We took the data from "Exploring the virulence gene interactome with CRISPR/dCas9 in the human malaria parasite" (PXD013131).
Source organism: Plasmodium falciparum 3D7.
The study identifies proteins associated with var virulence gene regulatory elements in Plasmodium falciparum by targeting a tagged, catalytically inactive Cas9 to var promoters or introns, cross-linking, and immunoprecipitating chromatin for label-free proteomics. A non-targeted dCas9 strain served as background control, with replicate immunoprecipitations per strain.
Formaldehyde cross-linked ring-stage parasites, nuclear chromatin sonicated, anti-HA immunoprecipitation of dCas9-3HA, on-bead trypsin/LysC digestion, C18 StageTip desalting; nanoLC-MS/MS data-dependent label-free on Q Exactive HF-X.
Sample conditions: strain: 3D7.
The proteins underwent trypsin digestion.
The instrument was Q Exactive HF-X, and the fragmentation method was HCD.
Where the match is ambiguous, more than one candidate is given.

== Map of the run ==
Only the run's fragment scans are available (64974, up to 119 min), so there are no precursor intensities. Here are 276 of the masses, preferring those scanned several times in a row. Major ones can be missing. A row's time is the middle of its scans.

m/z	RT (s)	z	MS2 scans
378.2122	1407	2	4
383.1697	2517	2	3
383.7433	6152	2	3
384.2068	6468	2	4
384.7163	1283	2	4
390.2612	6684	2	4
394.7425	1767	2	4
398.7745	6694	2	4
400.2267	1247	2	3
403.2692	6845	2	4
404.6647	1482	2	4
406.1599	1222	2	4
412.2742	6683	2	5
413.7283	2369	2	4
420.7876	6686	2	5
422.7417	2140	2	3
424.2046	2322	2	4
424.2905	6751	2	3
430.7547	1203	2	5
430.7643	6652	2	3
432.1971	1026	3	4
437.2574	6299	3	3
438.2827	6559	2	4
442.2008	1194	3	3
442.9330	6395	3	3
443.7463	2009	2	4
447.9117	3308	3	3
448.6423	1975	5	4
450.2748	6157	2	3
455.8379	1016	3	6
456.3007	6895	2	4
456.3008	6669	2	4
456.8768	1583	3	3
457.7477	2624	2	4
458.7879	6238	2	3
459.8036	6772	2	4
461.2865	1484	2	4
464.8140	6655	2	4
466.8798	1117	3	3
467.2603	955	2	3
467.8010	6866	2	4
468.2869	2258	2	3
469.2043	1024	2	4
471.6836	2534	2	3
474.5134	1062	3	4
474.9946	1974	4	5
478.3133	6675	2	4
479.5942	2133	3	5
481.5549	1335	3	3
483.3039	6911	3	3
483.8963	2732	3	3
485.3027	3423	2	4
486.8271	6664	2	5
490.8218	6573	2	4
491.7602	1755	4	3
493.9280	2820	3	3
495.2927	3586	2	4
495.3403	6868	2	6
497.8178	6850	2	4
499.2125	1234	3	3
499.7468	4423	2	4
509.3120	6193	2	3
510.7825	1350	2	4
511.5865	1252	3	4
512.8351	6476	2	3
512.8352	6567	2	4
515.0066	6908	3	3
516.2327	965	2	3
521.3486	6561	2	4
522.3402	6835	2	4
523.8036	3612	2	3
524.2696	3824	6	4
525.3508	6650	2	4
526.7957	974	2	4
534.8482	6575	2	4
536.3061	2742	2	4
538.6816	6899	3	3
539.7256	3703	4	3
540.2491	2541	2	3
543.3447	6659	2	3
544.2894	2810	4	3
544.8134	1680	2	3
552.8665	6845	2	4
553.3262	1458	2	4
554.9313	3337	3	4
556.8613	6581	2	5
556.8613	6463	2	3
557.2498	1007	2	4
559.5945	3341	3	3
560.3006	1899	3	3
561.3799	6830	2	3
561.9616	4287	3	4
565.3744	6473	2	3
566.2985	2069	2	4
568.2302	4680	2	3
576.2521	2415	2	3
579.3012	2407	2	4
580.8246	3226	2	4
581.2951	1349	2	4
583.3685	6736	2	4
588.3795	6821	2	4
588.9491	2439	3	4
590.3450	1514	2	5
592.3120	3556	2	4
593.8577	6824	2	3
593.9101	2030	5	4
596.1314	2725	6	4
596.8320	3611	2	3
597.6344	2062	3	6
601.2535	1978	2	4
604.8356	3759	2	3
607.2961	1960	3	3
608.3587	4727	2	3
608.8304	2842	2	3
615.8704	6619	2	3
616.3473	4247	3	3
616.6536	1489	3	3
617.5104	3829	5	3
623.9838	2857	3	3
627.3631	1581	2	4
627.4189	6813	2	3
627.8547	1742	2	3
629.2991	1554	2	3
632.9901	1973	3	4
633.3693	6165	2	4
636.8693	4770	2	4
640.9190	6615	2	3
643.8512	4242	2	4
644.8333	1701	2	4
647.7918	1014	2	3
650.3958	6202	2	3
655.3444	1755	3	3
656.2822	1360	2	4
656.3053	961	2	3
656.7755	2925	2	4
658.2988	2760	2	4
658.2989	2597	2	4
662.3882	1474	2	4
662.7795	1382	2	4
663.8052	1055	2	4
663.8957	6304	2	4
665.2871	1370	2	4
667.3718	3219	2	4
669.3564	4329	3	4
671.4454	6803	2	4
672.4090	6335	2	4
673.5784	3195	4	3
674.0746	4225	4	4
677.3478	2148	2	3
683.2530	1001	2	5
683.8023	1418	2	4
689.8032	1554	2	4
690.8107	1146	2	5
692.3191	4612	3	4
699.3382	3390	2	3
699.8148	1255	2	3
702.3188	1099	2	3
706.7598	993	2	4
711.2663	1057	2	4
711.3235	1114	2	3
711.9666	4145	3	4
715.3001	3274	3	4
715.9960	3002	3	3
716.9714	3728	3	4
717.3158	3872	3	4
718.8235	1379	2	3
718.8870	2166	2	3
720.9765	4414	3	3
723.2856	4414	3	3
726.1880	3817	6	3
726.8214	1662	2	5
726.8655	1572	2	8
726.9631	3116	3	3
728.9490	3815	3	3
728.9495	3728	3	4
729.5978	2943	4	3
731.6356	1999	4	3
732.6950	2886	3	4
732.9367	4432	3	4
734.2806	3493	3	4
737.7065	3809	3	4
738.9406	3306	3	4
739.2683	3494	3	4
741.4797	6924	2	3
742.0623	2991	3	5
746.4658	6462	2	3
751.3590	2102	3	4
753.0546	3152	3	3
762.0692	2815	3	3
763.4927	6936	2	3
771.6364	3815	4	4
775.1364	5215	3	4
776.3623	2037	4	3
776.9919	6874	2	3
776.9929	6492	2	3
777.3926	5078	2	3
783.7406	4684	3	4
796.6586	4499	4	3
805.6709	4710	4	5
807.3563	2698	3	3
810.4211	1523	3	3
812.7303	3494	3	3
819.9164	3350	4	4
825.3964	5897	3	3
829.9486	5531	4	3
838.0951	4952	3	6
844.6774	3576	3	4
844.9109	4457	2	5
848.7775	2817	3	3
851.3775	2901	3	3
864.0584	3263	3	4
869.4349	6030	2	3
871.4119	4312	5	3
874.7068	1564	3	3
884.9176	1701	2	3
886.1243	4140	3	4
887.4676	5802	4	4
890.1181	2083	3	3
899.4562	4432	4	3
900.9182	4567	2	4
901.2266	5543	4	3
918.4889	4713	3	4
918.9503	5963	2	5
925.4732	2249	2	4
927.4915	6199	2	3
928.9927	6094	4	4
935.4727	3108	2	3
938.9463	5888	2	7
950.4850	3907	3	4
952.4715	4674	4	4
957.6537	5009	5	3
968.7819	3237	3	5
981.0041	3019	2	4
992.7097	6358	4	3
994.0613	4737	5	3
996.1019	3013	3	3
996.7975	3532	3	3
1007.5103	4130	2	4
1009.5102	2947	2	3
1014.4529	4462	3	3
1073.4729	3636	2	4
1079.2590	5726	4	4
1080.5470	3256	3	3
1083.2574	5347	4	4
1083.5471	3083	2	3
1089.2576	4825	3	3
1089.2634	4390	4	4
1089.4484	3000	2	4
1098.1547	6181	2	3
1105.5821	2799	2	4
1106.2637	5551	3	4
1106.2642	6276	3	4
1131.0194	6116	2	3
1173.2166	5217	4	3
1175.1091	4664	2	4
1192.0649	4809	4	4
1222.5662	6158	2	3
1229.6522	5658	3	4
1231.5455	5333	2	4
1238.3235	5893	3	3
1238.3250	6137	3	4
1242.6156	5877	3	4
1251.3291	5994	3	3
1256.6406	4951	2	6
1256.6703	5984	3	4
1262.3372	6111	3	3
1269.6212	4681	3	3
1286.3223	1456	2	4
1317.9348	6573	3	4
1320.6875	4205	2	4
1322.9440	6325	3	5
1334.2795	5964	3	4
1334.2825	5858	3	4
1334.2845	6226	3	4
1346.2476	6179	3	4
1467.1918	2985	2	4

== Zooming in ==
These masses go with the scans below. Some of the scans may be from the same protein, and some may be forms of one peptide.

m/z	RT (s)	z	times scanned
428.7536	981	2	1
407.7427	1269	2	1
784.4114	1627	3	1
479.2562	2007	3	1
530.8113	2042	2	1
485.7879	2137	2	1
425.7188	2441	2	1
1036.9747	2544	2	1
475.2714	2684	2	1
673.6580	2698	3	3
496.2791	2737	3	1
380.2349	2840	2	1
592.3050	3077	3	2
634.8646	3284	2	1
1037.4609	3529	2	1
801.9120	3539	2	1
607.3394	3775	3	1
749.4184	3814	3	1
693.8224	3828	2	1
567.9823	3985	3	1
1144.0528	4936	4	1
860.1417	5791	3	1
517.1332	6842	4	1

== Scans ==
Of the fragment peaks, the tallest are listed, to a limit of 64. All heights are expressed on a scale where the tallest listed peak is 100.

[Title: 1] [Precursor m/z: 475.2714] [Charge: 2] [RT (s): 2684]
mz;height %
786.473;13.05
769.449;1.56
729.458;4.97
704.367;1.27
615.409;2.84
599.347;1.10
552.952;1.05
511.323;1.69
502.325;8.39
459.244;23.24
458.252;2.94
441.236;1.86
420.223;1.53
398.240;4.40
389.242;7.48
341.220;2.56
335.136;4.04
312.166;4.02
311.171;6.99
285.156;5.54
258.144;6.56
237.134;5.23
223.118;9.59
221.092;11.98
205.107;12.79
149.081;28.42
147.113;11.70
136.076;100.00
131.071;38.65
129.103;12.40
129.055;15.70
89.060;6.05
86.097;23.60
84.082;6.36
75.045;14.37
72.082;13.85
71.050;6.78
Sequence: YGNILLEK [99%]
Peak identities: 84.082 -> imm. K-NH3 | 86.097 -> imm. L/I | 129.103 -> y1-H2O | 136.076 -> imm. Y | 147.113 -> y1 | 221.092 -> b2 | 258.144 -> y2-H2O | 285.156 -> internal GNI | 335.136 -> b3 | 341.220 -> internal NIL | 389.242 -> y3 | 398.240 -> internal GNIL | 502.325 -> y4 | 615.409 -> y5 | 729.458 -> y6 | 769.449 -> y7-NH3 | 786.473 -> y7

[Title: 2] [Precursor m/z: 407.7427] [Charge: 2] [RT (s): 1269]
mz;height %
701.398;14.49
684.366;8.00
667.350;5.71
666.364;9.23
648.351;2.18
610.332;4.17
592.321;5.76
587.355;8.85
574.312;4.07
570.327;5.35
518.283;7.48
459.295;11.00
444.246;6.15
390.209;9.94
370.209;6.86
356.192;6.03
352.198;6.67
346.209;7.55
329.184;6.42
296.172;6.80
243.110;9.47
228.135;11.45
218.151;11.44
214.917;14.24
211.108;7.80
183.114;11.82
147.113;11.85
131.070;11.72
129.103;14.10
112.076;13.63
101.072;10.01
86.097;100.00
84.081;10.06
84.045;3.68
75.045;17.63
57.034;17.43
Sequence: LNQLQAK [99%]
Peak identities: 84.045 -> imm. Q-NH3 | 84.081 -> imm. K-NH3 | 86.097 -> imm. L/I | 101.072 -> imm. Q | 129.103 -> y1-H2O | 147.113 -> y1 | 211.108 -> b2-NH3 | 218.151 -> y2 | 228.135 -> b2 | 243.110 -> internal NQ | 329.184 -> y3-NH3 | 346.209 -> y3 | 356.192 -> b3 | 370.209 -> internal QLQ | 459.295 -> y4 | 570.327 -> y5-NH3 | 587.355 -> y5 | 684.366 -> y6-NH3 | 701.398 -> y6

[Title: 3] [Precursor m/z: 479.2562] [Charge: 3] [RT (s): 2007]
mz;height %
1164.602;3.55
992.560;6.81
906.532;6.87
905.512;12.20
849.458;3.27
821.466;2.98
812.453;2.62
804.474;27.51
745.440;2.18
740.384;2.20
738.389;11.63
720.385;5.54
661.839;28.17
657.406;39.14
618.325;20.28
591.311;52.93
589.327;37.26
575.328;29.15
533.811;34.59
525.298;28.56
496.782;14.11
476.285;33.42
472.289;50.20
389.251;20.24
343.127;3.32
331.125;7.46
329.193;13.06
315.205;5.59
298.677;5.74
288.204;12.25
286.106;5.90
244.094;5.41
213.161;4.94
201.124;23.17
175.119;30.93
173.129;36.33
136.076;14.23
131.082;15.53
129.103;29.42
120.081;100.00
Sequence: LSAGDSTFGKPTVR [99%]
Peak identities: 120.081 -> imm. F | 173.129 -> a2 | 175.119 -> y1 | 201.124 -> b2 | 244.094 -> internal AGD | 331.125 -> internal SAGD | 472.289 -> y4 | 496.782 -> y9²⁺ | 618.325 -> y12²⁺ | 657.406 -> y6 | 661.839 -> y13²⁺ | 804.474 -> y7 | 992.560 -> y9 | 1164.602 -> y11

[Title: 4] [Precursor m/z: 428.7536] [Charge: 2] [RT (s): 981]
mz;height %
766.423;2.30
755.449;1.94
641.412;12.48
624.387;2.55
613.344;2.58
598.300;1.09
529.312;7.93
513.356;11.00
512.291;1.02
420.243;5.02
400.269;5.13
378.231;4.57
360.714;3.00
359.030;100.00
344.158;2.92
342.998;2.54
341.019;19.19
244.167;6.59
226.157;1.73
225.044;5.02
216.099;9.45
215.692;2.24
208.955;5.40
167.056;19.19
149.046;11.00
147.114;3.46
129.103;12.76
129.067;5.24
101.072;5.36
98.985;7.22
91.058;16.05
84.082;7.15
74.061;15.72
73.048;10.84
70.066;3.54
Sequence: TNQLRPK [99%]
Peak identities: 70.066 -> imm. P | 74.061 -> a1 | 84.082 -> imm. K-NH3 | 101.072 -> imm. Q | 129.103 -> y1-H2O | 147.114 -> y1 | 216.099 -> b2 | 226.157 -> y2-H2O | 244.167 -> y2 | 344.158 -> b3 | 378.231 -> y6²⁺ | 400.269 -> y3 | 420.243 -> p-NH3²⁺ | 513.356 -> y4 | 613.344 -> b5 | 624.387 -> y5-NH3 | 641.412 -> y5 | 755.449 -> y6

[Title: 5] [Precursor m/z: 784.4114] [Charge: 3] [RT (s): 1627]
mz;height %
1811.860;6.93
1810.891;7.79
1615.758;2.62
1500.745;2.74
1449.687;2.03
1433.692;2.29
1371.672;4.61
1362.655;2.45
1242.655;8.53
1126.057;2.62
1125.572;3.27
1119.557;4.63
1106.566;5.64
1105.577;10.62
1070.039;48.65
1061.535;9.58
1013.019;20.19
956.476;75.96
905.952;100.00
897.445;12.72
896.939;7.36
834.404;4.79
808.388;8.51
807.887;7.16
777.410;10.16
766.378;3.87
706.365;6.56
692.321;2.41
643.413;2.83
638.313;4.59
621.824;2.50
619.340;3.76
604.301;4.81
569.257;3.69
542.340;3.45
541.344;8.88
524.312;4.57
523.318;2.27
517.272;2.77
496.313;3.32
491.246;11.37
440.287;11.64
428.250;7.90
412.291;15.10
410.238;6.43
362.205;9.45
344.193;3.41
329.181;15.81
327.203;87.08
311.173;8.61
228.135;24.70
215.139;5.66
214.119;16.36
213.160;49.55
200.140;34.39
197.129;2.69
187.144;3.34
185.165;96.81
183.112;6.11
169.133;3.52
Sequence: IVNITPVNEEHKAEASKEQSK [99%]
Peak identities: 169.133 -> internal PV-CO | 185.165 -> a2 | 187.144 -> internal IT-CO | 197.129 -> internal PV | 200.140 -> internal KA | 213.160 -> b2 | 214.119 -> internal VN | 215.139 -> internal IT | 228.135 -> internal NI | 311.173 -> internal PVN | 327.203 -> b3 | 329.181 -> internal NIT | 344.193 -> y3-H2O | 362.205 -> y3 | 412.291 -> a4 | 428.250 -> internal VNIT | 440.287 -> b4 | 491.246 -> y4 | 523.318 -> b5-H2O | 524.312 -> b5-NH3 | 541.344 -> b5 | 569.257 -> internal PVNEE | 619.340 -> y5 | 621.824 -> y11²⁺ | 706.365 -> y6 | 777.410 -> y7 | 807.887 -> y14²⁺ | 808.388 -> y14²⁺ 13C | 896.939 -> y16-H2O²⁺ | 897.445 -> y16-NH3²⁺ | 905.952 -> y16²⁺ | 956.476 -> y17²⁺ | 1013.019 -> y18²⁺ | 1061.535 -> y19-NH3²⁺ | 1070.039 -> y19²⁺ | 1105.577 -> y10 | 1119.557 -> y20²⁺ | 1242.655 -> y11 | 1371.672 -> y12 | 1500.745 -> y13 | 1810.891 -> y16

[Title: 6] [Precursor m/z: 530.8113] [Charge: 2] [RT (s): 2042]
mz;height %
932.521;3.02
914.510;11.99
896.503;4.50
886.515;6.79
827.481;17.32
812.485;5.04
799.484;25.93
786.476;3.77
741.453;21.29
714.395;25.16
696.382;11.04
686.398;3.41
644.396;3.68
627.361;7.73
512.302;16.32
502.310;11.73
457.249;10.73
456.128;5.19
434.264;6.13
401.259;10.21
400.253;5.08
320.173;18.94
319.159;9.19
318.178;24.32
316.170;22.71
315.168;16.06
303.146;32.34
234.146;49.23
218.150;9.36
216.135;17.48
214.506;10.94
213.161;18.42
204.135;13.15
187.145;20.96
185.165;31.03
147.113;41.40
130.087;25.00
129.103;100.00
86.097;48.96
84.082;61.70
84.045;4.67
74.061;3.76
Sequence: YRPPLSLSK [99%]
Peak identities: 84.082 -> imm. K-NH3 | 86.097 -> imm. L/I | 129.103 -> y1-H2O | 130.087 -> y1-NH3 | 147.113 -> y1 | 216.135 -> y2-H2O | 234.146 -> y2 | 303.146 -> b2-NH3 | 320.173 -> b2 | 434.264 -> y4 | 627.361 -> b5 | 644.396 -> y6 | 686.398 -> a6 | 696.382 -> b6-H2O | 714.395 -> b6 | 741.453 -> y7 | 799.484 -> a7 | 827.481 -> b7 | 886.515 -> a8 | 896.503 -> b8-H2O | 914.510 -> b8

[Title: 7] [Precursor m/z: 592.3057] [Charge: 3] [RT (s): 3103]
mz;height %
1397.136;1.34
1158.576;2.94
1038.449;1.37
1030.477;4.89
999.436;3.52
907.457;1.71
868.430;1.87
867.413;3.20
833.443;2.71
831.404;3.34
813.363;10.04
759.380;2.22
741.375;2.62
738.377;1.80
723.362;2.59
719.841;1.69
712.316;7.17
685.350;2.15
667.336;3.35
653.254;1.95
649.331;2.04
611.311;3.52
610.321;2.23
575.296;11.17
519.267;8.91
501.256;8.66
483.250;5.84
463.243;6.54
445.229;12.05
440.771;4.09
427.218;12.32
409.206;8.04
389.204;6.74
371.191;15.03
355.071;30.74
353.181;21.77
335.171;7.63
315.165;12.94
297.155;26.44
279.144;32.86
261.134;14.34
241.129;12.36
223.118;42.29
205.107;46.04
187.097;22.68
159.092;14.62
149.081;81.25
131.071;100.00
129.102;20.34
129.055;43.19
Sequence: IFENIKYEQFNTTK [90%]
Peak identities: 129.102 -> y1-H2O | 297.155 -> y5-NH3²⁺ | 463.243 -> y4 | 519.267 -> b8²⁺ | 610.321 -> y5 | 738.377 -> y6 | 831.404 -> y13²⁺ | 867.413 -> y7 | 1030.477 -> y8 | 1158.576 -> y9

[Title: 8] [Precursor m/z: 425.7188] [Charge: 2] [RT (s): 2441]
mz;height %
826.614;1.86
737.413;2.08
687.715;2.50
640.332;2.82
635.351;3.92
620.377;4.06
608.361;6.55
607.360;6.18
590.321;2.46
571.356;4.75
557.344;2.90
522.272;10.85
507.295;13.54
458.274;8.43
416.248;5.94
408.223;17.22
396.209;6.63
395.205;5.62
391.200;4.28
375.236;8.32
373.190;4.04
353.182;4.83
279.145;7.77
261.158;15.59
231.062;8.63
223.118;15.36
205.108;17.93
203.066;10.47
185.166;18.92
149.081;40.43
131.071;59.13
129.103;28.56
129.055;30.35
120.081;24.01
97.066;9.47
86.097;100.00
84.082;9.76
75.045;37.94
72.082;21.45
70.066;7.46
Sequence: DDIVFNK [98%]
Peak identities: 72.082 -> imm. V | 84.082 -> imm. K-NH3 | 86.097 -> imm. L/I | 120.081 -> imm. F | 129.103 -> y1-H2O | 203.066 -> a2 | 231.062 -> b2 | 261.158 -> y2 | 391.200 -> y3-NH3 | 408.223 -> y3 | 507.295 -> y4 | 620.377 -> y5

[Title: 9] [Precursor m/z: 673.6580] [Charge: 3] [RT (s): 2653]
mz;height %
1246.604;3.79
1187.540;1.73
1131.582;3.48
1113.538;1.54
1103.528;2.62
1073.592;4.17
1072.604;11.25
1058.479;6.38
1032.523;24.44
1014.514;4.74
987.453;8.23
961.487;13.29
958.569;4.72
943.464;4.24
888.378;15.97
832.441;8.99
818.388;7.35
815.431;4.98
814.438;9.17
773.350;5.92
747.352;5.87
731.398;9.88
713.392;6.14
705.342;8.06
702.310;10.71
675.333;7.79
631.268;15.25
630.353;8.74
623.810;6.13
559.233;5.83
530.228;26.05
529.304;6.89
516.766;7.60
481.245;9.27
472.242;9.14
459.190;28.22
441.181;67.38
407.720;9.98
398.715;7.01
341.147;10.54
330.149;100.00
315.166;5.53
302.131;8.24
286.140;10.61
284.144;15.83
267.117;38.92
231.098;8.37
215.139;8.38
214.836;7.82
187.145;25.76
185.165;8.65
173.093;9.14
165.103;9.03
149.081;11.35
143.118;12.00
Sequence: unidentified

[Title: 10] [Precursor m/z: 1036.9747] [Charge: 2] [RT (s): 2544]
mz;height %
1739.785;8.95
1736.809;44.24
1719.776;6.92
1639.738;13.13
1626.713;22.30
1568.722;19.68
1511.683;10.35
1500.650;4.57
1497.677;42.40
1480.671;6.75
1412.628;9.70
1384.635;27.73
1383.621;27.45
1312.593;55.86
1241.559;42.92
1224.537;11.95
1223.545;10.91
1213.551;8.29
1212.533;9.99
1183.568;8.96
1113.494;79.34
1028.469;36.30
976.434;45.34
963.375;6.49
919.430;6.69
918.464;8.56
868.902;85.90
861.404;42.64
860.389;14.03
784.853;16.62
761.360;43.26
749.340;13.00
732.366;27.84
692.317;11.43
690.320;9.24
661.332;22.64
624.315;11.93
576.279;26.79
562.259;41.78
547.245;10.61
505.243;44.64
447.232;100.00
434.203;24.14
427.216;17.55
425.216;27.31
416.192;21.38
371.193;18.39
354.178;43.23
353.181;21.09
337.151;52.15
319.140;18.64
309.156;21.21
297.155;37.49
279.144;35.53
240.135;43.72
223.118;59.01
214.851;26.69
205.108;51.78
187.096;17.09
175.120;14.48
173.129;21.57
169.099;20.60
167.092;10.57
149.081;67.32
Sequence: no reliable match

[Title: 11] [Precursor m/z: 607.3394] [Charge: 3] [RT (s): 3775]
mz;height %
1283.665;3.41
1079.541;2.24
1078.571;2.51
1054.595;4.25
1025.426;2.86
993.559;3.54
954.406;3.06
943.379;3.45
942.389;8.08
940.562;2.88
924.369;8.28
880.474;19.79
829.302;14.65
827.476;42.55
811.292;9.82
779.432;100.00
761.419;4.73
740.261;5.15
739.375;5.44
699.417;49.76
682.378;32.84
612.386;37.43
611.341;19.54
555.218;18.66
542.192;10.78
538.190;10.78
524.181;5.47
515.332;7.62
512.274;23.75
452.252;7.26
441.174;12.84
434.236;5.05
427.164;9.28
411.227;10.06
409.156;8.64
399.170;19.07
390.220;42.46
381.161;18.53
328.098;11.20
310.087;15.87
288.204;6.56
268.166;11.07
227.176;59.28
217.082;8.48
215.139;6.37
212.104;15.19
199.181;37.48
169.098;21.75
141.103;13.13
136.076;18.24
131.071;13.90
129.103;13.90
Sequence: ILVPNNDNIQSPNIIR [99%]
Peak identities: 199.181 -> a2 | 227.176 -> b2 | 288.204 -> y2 | 441.174 -> internal PNND | 515.332 -> y4 | 555.218 -> internal PNNDN | 612.386 -> y5 | 699.417 -> y6 | 739.375 -> y13-NH3²⁺ | 827.476 -> y7 | 940.562 -> y8 | 1054.595 -> y9 | 1283.665 -> y11

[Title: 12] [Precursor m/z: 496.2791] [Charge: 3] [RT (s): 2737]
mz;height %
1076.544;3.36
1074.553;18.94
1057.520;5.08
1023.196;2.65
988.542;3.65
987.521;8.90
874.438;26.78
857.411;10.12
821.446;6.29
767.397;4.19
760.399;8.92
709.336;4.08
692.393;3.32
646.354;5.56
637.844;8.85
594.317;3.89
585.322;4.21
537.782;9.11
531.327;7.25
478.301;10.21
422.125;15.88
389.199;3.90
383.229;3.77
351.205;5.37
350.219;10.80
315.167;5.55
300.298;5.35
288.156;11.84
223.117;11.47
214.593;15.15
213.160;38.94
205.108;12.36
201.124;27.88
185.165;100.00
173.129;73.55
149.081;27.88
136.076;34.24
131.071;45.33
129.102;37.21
Sequence: LVSLSINNDDIKR [99%]
Peak identities: 173.129 -> internal SL-CO | 185.165 -> a2 | 201.124 -> internal SL | 213.160 -> b2 | 288.156 -> internal SLS | 315.167 -> y5-NH3²⁺ | 531.327 -> y4 | 537.782 -> y9²⁺ | 585.322 -> y10-H2O²⁺ | 594.317 -> y10²⁺ | 637.844 -> y11²⁺ | 646.354 -> y5 | 760.399 -> y6 | 857.411 -> y7-NH3 | 874.438 -> y7 | 987.521 -> y8 | 1057.520 -> y9-NH3 | 1074.553 -> y9

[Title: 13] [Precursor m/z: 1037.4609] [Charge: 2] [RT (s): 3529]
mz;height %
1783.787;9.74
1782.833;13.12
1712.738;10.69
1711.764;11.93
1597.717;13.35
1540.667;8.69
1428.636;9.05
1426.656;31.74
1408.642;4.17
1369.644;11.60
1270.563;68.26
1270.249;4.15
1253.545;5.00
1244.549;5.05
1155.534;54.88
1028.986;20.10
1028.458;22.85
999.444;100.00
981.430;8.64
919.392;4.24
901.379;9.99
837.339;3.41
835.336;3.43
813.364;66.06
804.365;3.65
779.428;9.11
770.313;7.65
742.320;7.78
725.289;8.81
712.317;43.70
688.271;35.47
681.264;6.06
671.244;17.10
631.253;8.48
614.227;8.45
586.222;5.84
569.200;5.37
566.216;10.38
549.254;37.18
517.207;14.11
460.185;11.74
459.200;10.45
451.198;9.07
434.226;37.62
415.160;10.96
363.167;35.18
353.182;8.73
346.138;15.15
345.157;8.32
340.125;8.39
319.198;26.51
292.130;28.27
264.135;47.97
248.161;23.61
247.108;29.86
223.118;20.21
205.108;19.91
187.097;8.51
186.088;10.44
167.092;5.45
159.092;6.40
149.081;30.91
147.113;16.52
Sequence: QYANGNGVDGVWTYDDATK [75%]
Peak identities: 147.113 -> y1 | 159.092 -> imm. W | 186.088 -> internal AN | 248.161 -> y2 | 264.135 -> a2 | 292.130 -> b2 | 319.198 -> y3 | 345.157 -> b3-H2O | 346.138 -> b3-NH3 | 363.167 -> b3 | 434.226 -> y4 | 451.198 -> internal WTY | 459.200 -> b4-H2O | 460.185 -> b4-NH3 | 517.207 -> b5-NH3 | 549.254 -> y5 | 631.253 -> b6-NH3 | 688.271 -> b7-NH3 | 712.317 -> y6 | 804.365 -> b8 | 813.364 -> y7 | 901.379 -> b9-H2O | 919.392 -> b9 | 981.430 -> y8-H2O | 999.444 -> y8 | 1028.458 -> p-H2O²⁺ | 1155.534 -> y10 | 1253.545 -> y11-NH3 | 1270.563 -> y11 | 1408.642 -> y13-H2O | 1426.656 -> y13 | 1597.717 -> y15 | 1711.764 -> y16

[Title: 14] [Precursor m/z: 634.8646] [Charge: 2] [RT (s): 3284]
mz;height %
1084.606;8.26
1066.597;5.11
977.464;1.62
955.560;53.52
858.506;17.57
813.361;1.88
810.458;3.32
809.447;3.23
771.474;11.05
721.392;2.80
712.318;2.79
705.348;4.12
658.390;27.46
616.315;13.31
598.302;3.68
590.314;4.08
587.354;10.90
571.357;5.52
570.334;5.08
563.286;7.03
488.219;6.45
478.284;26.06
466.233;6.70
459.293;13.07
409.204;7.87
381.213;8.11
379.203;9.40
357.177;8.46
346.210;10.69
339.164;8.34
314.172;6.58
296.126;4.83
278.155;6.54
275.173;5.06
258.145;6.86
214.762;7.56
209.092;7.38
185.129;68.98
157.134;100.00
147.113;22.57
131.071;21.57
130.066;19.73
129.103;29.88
Sequence: AIEPSLAQLAQK [99%]
Peak identities: 129.103 -> y1-H2O | 147.113 -> y1 | 157.134 -> a2 | 185.129 -> b2 | 258.145 -> y2-NH3 | 275.173 -> y2 | 314.172 -> b3 | 346.210 -> y3 | 459.293 -> y4 | 478.284 -> y9²⁺ | 587.354 -> y5 | 658.390 -> y6 | 771.474 -> y7 | 858.506 -> y8 | 955.560 -> y9 | 1066.597 -> y10-H2O | 1084.606 -> y10

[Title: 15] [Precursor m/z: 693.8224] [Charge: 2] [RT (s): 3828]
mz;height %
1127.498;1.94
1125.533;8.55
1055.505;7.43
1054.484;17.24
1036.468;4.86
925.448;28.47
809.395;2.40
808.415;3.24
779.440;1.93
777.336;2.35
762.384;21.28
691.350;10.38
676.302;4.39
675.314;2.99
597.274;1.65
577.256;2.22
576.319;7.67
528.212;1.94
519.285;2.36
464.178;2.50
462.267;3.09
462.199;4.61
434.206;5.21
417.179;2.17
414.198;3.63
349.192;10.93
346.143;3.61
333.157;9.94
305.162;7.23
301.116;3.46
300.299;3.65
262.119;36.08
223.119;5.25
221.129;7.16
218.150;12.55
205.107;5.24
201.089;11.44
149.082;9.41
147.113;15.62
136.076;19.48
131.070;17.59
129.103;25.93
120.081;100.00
Sequence: GGFAEYADNLMAK [99%]
Peak identities: 120.081 -> imm. F | 129.103 -> y1-H2O | 136.076 -> imm. Y | 147.113 -> y1 | 201.089 -> internal AE | 218.150 -> y2 | 262.119 -> b3 | 301.116 -> internal ADN | 305.162 -> a4 | 333.157 -> b4 | 349.192 -> y3 | 414.198 -> internal ADNL | 434.206 -> a5 | 462.199 -> b5 | 464.178 -> internal YADN | 576.319 -> y5 | 691.350 -> y6 | 762.384 -> y7 | 925.448 -> y8 | 1054.484 -> y9 | 1125.533 -> y10

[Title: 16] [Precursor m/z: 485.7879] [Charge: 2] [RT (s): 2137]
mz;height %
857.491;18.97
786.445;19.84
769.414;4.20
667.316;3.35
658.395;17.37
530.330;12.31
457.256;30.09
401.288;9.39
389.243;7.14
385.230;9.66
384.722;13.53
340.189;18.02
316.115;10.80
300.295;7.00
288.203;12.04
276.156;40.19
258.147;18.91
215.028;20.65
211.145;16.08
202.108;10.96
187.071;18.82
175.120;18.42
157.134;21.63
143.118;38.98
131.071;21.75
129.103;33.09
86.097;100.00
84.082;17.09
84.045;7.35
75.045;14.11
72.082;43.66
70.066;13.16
Sequence: IAQQELLR [99%]
Peak identities: 84.045 -> imm. E-H2O | 86.097 -> imm. L/I | 157.134 -> a2 | 175.120 -> y1 | 288.203 -> y2 | 384.722 -> y6-H2O²⁺ | 401.288 -> y3 | 530.330 -> y4 | 658.395 -> y5 | 769.414 -> y6-NH3 | 786.445 -> y6 | 857.491 -> y7

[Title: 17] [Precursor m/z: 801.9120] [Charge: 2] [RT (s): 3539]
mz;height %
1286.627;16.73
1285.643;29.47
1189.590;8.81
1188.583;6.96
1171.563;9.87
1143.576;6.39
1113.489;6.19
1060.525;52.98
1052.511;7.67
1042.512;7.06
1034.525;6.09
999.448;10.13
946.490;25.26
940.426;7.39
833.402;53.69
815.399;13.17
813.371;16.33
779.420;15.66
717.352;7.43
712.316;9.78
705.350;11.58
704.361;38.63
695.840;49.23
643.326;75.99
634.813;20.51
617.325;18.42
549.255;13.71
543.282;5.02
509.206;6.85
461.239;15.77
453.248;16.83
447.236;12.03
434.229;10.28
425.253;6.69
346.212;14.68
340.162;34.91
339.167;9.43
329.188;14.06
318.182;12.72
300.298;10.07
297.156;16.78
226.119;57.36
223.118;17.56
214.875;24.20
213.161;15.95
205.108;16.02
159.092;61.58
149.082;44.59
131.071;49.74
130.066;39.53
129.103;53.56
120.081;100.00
Sequence: LGFPQNIESGVDQAK [99%]
Peak identities: 120.081 -> imm. F | 129.103 -> y1-H2O | 226.119 -> internal PQ | 318.182 -> b3 | 329.188 -> y3-NH3 | 340.162 -> internal PQN | 346.212 -> y3 | 453.248 -> internal PQNI | 461.239 -> y4 | 543.282 -> b5 | 617.325 -> y6 | 634.813 -> y12-NH3²⁺ | 643.326 -> y12²⁺ | 704.361 -> y7 | 815.399 -> y8-H2O | 833.402 -> y8 | 946.490 -> y9 | 1042.512 -> y10-H2O | 1060.525 -> y10 | 1171.563 -> y11-NH3 | 1188.583 -> y11 | 1189.590 -> y11 13C | 1285.643 -> y12

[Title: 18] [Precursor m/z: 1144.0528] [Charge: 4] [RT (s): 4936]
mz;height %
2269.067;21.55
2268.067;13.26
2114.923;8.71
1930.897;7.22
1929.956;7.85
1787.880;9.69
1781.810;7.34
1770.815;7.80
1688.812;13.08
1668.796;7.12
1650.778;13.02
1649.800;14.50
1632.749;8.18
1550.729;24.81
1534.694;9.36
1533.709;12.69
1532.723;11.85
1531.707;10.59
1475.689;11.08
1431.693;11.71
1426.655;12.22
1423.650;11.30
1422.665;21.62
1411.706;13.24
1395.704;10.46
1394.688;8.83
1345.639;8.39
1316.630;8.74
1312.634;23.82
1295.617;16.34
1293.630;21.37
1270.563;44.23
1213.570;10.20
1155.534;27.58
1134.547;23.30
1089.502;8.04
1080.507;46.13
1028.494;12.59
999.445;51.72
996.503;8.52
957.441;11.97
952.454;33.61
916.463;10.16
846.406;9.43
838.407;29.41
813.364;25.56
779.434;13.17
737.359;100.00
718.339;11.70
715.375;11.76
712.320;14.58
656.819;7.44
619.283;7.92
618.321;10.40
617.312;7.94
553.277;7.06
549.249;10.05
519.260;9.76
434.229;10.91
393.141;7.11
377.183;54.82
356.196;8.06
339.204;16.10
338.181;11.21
Sequence: NYVPQIAQNTMTNNVVQQYVPSTTTMVQENVQNTPSSQYR [90%]
Peak identities: 338.181 -> y2 | 339.204 -> internal PQI | 356.196 -> internal VQQ | 377.183 -> b3 | 519.260 -> internal VQQY | 553.277 -> y4 | 715.375 -> b6 | 737.359 -> y6 | 838.407 -> y7 | 952.454 -> y8 | 1080.507 -> y9 | 1134.547 -> y20²⁺ | 1293.630 -> y11 | 1422.665 -> y12 | 1475.689 -> b13 | 1532.723 -> y13-H2O | 1533.709 -> y13-NH3 | 1550.729 -> y13 | 1632.749 -> y14-NH3 | 1649.800 -> y14 | 1688.812 -> b15 | 1787.880 -> b16 | 2268.067 -> y20 | 2269.067 -> y20 13C

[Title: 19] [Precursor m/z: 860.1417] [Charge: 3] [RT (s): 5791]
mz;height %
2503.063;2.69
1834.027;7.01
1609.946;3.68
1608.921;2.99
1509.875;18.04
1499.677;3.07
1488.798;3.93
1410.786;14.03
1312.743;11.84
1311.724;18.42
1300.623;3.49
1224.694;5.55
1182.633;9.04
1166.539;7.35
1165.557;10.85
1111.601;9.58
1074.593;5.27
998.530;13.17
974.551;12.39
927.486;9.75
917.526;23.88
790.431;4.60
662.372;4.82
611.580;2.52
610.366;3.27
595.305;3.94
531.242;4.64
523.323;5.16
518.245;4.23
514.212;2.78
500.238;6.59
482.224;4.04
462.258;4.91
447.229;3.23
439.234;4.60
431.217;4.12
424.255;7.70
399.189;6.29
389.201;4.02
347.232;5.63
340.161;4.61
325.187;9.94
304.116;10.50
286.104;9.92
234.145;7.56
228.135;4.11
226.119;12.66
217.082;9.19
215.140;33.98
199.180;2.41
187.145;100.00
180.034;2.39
Sequence: TITDSINPQVVVSLLAHQSIDISK [99%]
Peak identities: 187.145 -> a2 | 215.140 -> b2 | 217.082 -> internal TD | 226.119 -> internal PQ | 228.135 -> internal IN | 234.145 -> y2 | 286.104 -> internal TDS-H2O | 304.116 -> internal TDS | 325.187 -> internal INP | 340.161 -> internal NPQ | 347.232 -> y3 | 424.255 -> internal PQVV | 431.217 -> b4 | 462.258 -> y4 | 500.238 -> b5-H2O | 518.245 -> b5 | 523.323 -> internal PQVVV | 662.372 -> y6 | 790.431 -> y7 | 917.526 -> y17²⁺ | 927.486 -> y8 | 974.551 -> y18²⁺ | 998.530 -> y9 | 1074.593 -> y20²⁺ | 1111.601 -> y10 | 1182.633 -> y22²⁺ | 1224.694 -> y11 | 1311.724 -> y12 | 1410.786 -> y13 | 1509.875 -> y14 | 1608.921 -> y15 | 1834.027 -> y17

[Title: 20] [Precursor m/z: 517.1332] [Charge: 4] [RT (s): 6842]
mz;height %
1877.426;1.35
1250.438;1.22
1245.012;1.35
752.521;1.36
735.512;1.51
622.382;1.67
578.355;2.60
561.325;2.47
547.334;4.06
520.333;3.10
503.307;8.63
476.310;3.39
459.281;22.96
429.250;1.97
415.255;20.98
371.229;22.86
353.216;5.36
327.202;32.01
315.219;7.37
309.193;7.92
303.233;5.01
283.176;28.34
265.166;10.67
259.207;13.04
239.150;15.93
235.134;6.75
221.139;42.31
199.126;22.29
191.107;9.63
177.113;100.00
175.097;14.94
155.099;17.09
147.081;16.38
Sequence: unassigned

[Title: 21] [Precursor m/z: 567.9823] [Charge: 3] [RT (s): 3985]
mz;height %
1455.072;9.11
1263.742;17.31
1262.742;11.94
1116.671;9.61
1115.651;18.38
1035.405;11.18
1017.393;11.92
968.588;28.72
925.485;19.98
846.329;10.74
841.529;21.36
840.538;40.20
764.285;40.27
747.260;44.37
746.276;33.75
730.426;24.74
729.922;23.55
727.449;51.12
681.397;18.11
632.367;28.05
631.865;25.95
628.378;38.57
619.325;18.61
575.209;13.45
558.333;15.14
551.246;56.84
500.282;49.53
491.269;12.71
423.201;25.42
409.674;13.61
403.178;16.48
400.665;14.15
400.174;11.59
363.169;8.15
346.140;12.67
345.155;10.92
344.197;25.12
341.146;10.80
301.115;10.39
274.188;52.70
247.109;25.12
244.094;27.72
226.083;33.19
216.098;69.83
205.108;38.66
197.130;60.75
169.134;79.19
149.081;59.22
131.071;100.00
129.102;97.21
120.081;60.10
Sequence: NEPVFFQIVKPEVR [99%]
Peak identities: 120.081 -> imm. F | 216.098 -> a2 | 226.083 -> b2-H2O | 244.094 -> b2 | 274.188 -> y2 | 341.146 -> b3 | 344.197 -> internal PVF | 423.201 -> internal FFQ | 491.269 -> internal PVFF | 500.282 -> y4 | 558.333 -> y9²⁺ | 619.325 -> internal PVFFQ | 628.378 -> y5 | 631.865 -> y10²⁺ | 632.367 -> y10²⁺ 13C | 681.397 -> y11²⁺ | 727.449 -> y6 | 729.922 -> y12²⁺ | 730.426 -> y12²⁺ 13C | 840.538 -> y7 | 968.588 -> y8 | 1115.651 -> y9 | 1262.742 -> y10 | 1263.742 -> y10 13C

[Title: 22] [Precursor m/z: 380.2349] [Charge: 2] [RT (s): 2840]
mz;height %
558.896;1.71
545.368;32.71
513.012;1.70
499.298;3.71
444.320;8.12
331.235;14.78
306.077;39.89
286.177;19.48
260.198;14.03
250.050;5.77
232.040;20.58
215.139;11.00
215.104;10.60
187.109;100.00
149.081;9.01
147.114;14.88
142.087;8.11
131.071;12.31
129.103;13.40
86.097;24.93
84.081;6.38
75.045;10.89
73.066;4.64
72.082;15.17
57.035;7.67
Sequence: DVTLALK [99%]
Peak identities: 72.082 -> imm. V | 84.081 -> imm. K-NH3 | 86.097 -> imm. L/I | 129.103 -> y1-H2O | 147.114 -> y1 | 187.109 -> a2 | 215.104 -> b2 | 215.139 -> internal TL | 260.198 -> y2 | 286.177 -> internal TLA | 331.235 -> y3 | 444.320 -> y4 | 545.368 -> y5

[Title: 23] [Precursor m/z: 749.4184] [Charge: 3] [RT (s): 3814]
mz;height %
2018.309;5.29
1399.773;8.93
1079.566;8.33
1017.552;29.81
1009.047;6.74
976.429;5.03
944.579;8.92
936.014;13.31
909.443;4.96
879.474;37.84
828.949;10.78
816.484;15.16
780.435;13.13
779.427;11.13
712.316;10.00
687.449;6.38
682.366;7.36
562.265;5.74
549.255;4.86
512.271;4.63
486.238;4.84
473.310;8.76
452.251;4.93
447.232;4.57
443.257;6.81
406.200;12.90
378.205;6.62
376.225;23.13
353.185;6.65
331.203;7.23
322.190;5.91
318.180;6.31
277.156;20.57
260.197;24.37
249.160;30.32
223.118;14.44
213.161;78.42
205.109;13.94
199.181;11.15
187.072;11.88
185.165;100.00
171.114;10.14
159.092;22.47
Sequence: IVYLTEQNNNLKETINVLK [99%]
Peak identities: 185.165 -> a2 | 213.161 -> b2 | 249.160 -> internal YL-CO | 260.197 -> y2 | 277.156 -> internal YL | 376.225 -> b3 | 378.205 -> internal YLT | 473.310 -> y4 | 687.449 -> y6 | 816.484 -> y7 | 828.949 -> y14²⁺ | 879.474 -> y15²⁺ | 936.014 -> y16²⁺ | 944.579 -> y8 | 1009.047 -> y17-NH3²⁺ | 1017.552 -> y17²⁺

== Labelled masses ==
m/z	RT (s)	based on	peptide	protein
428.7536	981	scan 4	TNQLRPK	Ubiquitin-60S ribosomal protein L40 (Q8ID50)
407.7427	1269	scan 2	LNQLQAK	Nuclear segregation protein (C6KT13)
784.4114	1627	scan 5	IVNITPVNEEHKAEASKEQSK	Membrane associated histidine-rich protein 2 (Q8IDG8)
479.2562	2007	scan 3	LSAGDSTFGKPTVR	Pv-fam-g protein (Q8IKS5)
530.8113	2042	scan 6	YRPPLSLSK	60S ribosomal protein L18-2, putative (C0H5G3)
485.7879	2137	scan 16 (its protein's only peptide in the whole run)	IAQQELLR	Vacuolar protein sorting-associated protein 9, putative (Q8IAZ5) (rests on one peptide)
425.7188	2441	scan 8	DDIVFNK	Pv-fam-g protein (Q8IKS5)
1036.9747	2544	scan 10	no label	-
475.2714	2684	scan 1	YGNILLEK	Inner membrane complex protein (A0A5K1K8Y1)
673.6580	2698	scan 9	no label	-
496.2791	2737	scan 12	LVSLSINNDDIKR	Heptatricopeptide repeat and RAP domain-containing protein, putative (Q8I289)
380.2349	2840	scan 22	DVTLALK	Heptatricopeptide repeat and RAP domain-containing protein, putative (Q8I289)
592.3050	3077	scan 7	IFENIKYEQFNTTK	Heptatricopeptide repeat and RAP domain-containing protein, putative (Q8I289)
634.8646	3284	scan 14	AIEPSLAQLAQK	Ubiquitin-60S ribosomal protein L40 (Q8ID50)
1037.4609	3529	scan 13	QYANGNGVDGVWTYDDATK (uncertain)	-
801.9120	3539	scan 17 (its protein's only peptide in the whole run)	LGFPQNIESGVDQAK	CUGBP Elav-like family member 1 (Q8IDB7) (rests on one peptide)
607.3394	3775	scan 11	ILVPNNDNIQSPNIIR	Pv-fam-g protein (Q8IKS5)
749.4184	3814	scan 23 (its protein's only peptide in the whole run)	IVYLTEQNNNLKETINVLK	Uncharacterized protein (C0H536) (rests on one peptide)
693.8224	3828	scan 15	GGFAEYADNLMAK	Rhoptry neck protein 2 (Q8IKV6)
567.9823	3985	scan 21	NEPVFFQIVKPEVR	CDT1-like protein, putative (A0A5K1K996)
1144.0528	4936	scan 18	NYVPQIAQNTMTNNVVQQYVPSTTTMVQENVQNTPSSQYR	Pv-fam-g protein (Q8IKS5)
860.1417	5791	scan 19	TITDSINPQVVVSLLAHQSIDISK	Protein transport protein Sec24A (C0H5J6)
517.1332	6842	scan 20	no label	-

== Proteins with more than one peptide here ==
- Scans 3, 8, 11 and 18: 4 peptides of Pv-fam-g protein (PF3D7_1455300, Q8IKS5). These scans cover residues 13-26, 83-89 and 469-524 of its 610 residues.
- Scans 4 and 14: 2 peptides of Ubiquitin-60S ribosomal protein L40 (PF3D7_1365900, Q8ID50). These scans cover residues 77-88 and 118-124 of its 128 residues.
- Scans 7, 12 and 22: 3 peptides of Heptatricopeptide repeat and RAP domain-containing protein, putative (PF3D7_0105200, Q8I289). These scans cover residues 145-157, 250-256 and 346-359 of its 568 residues.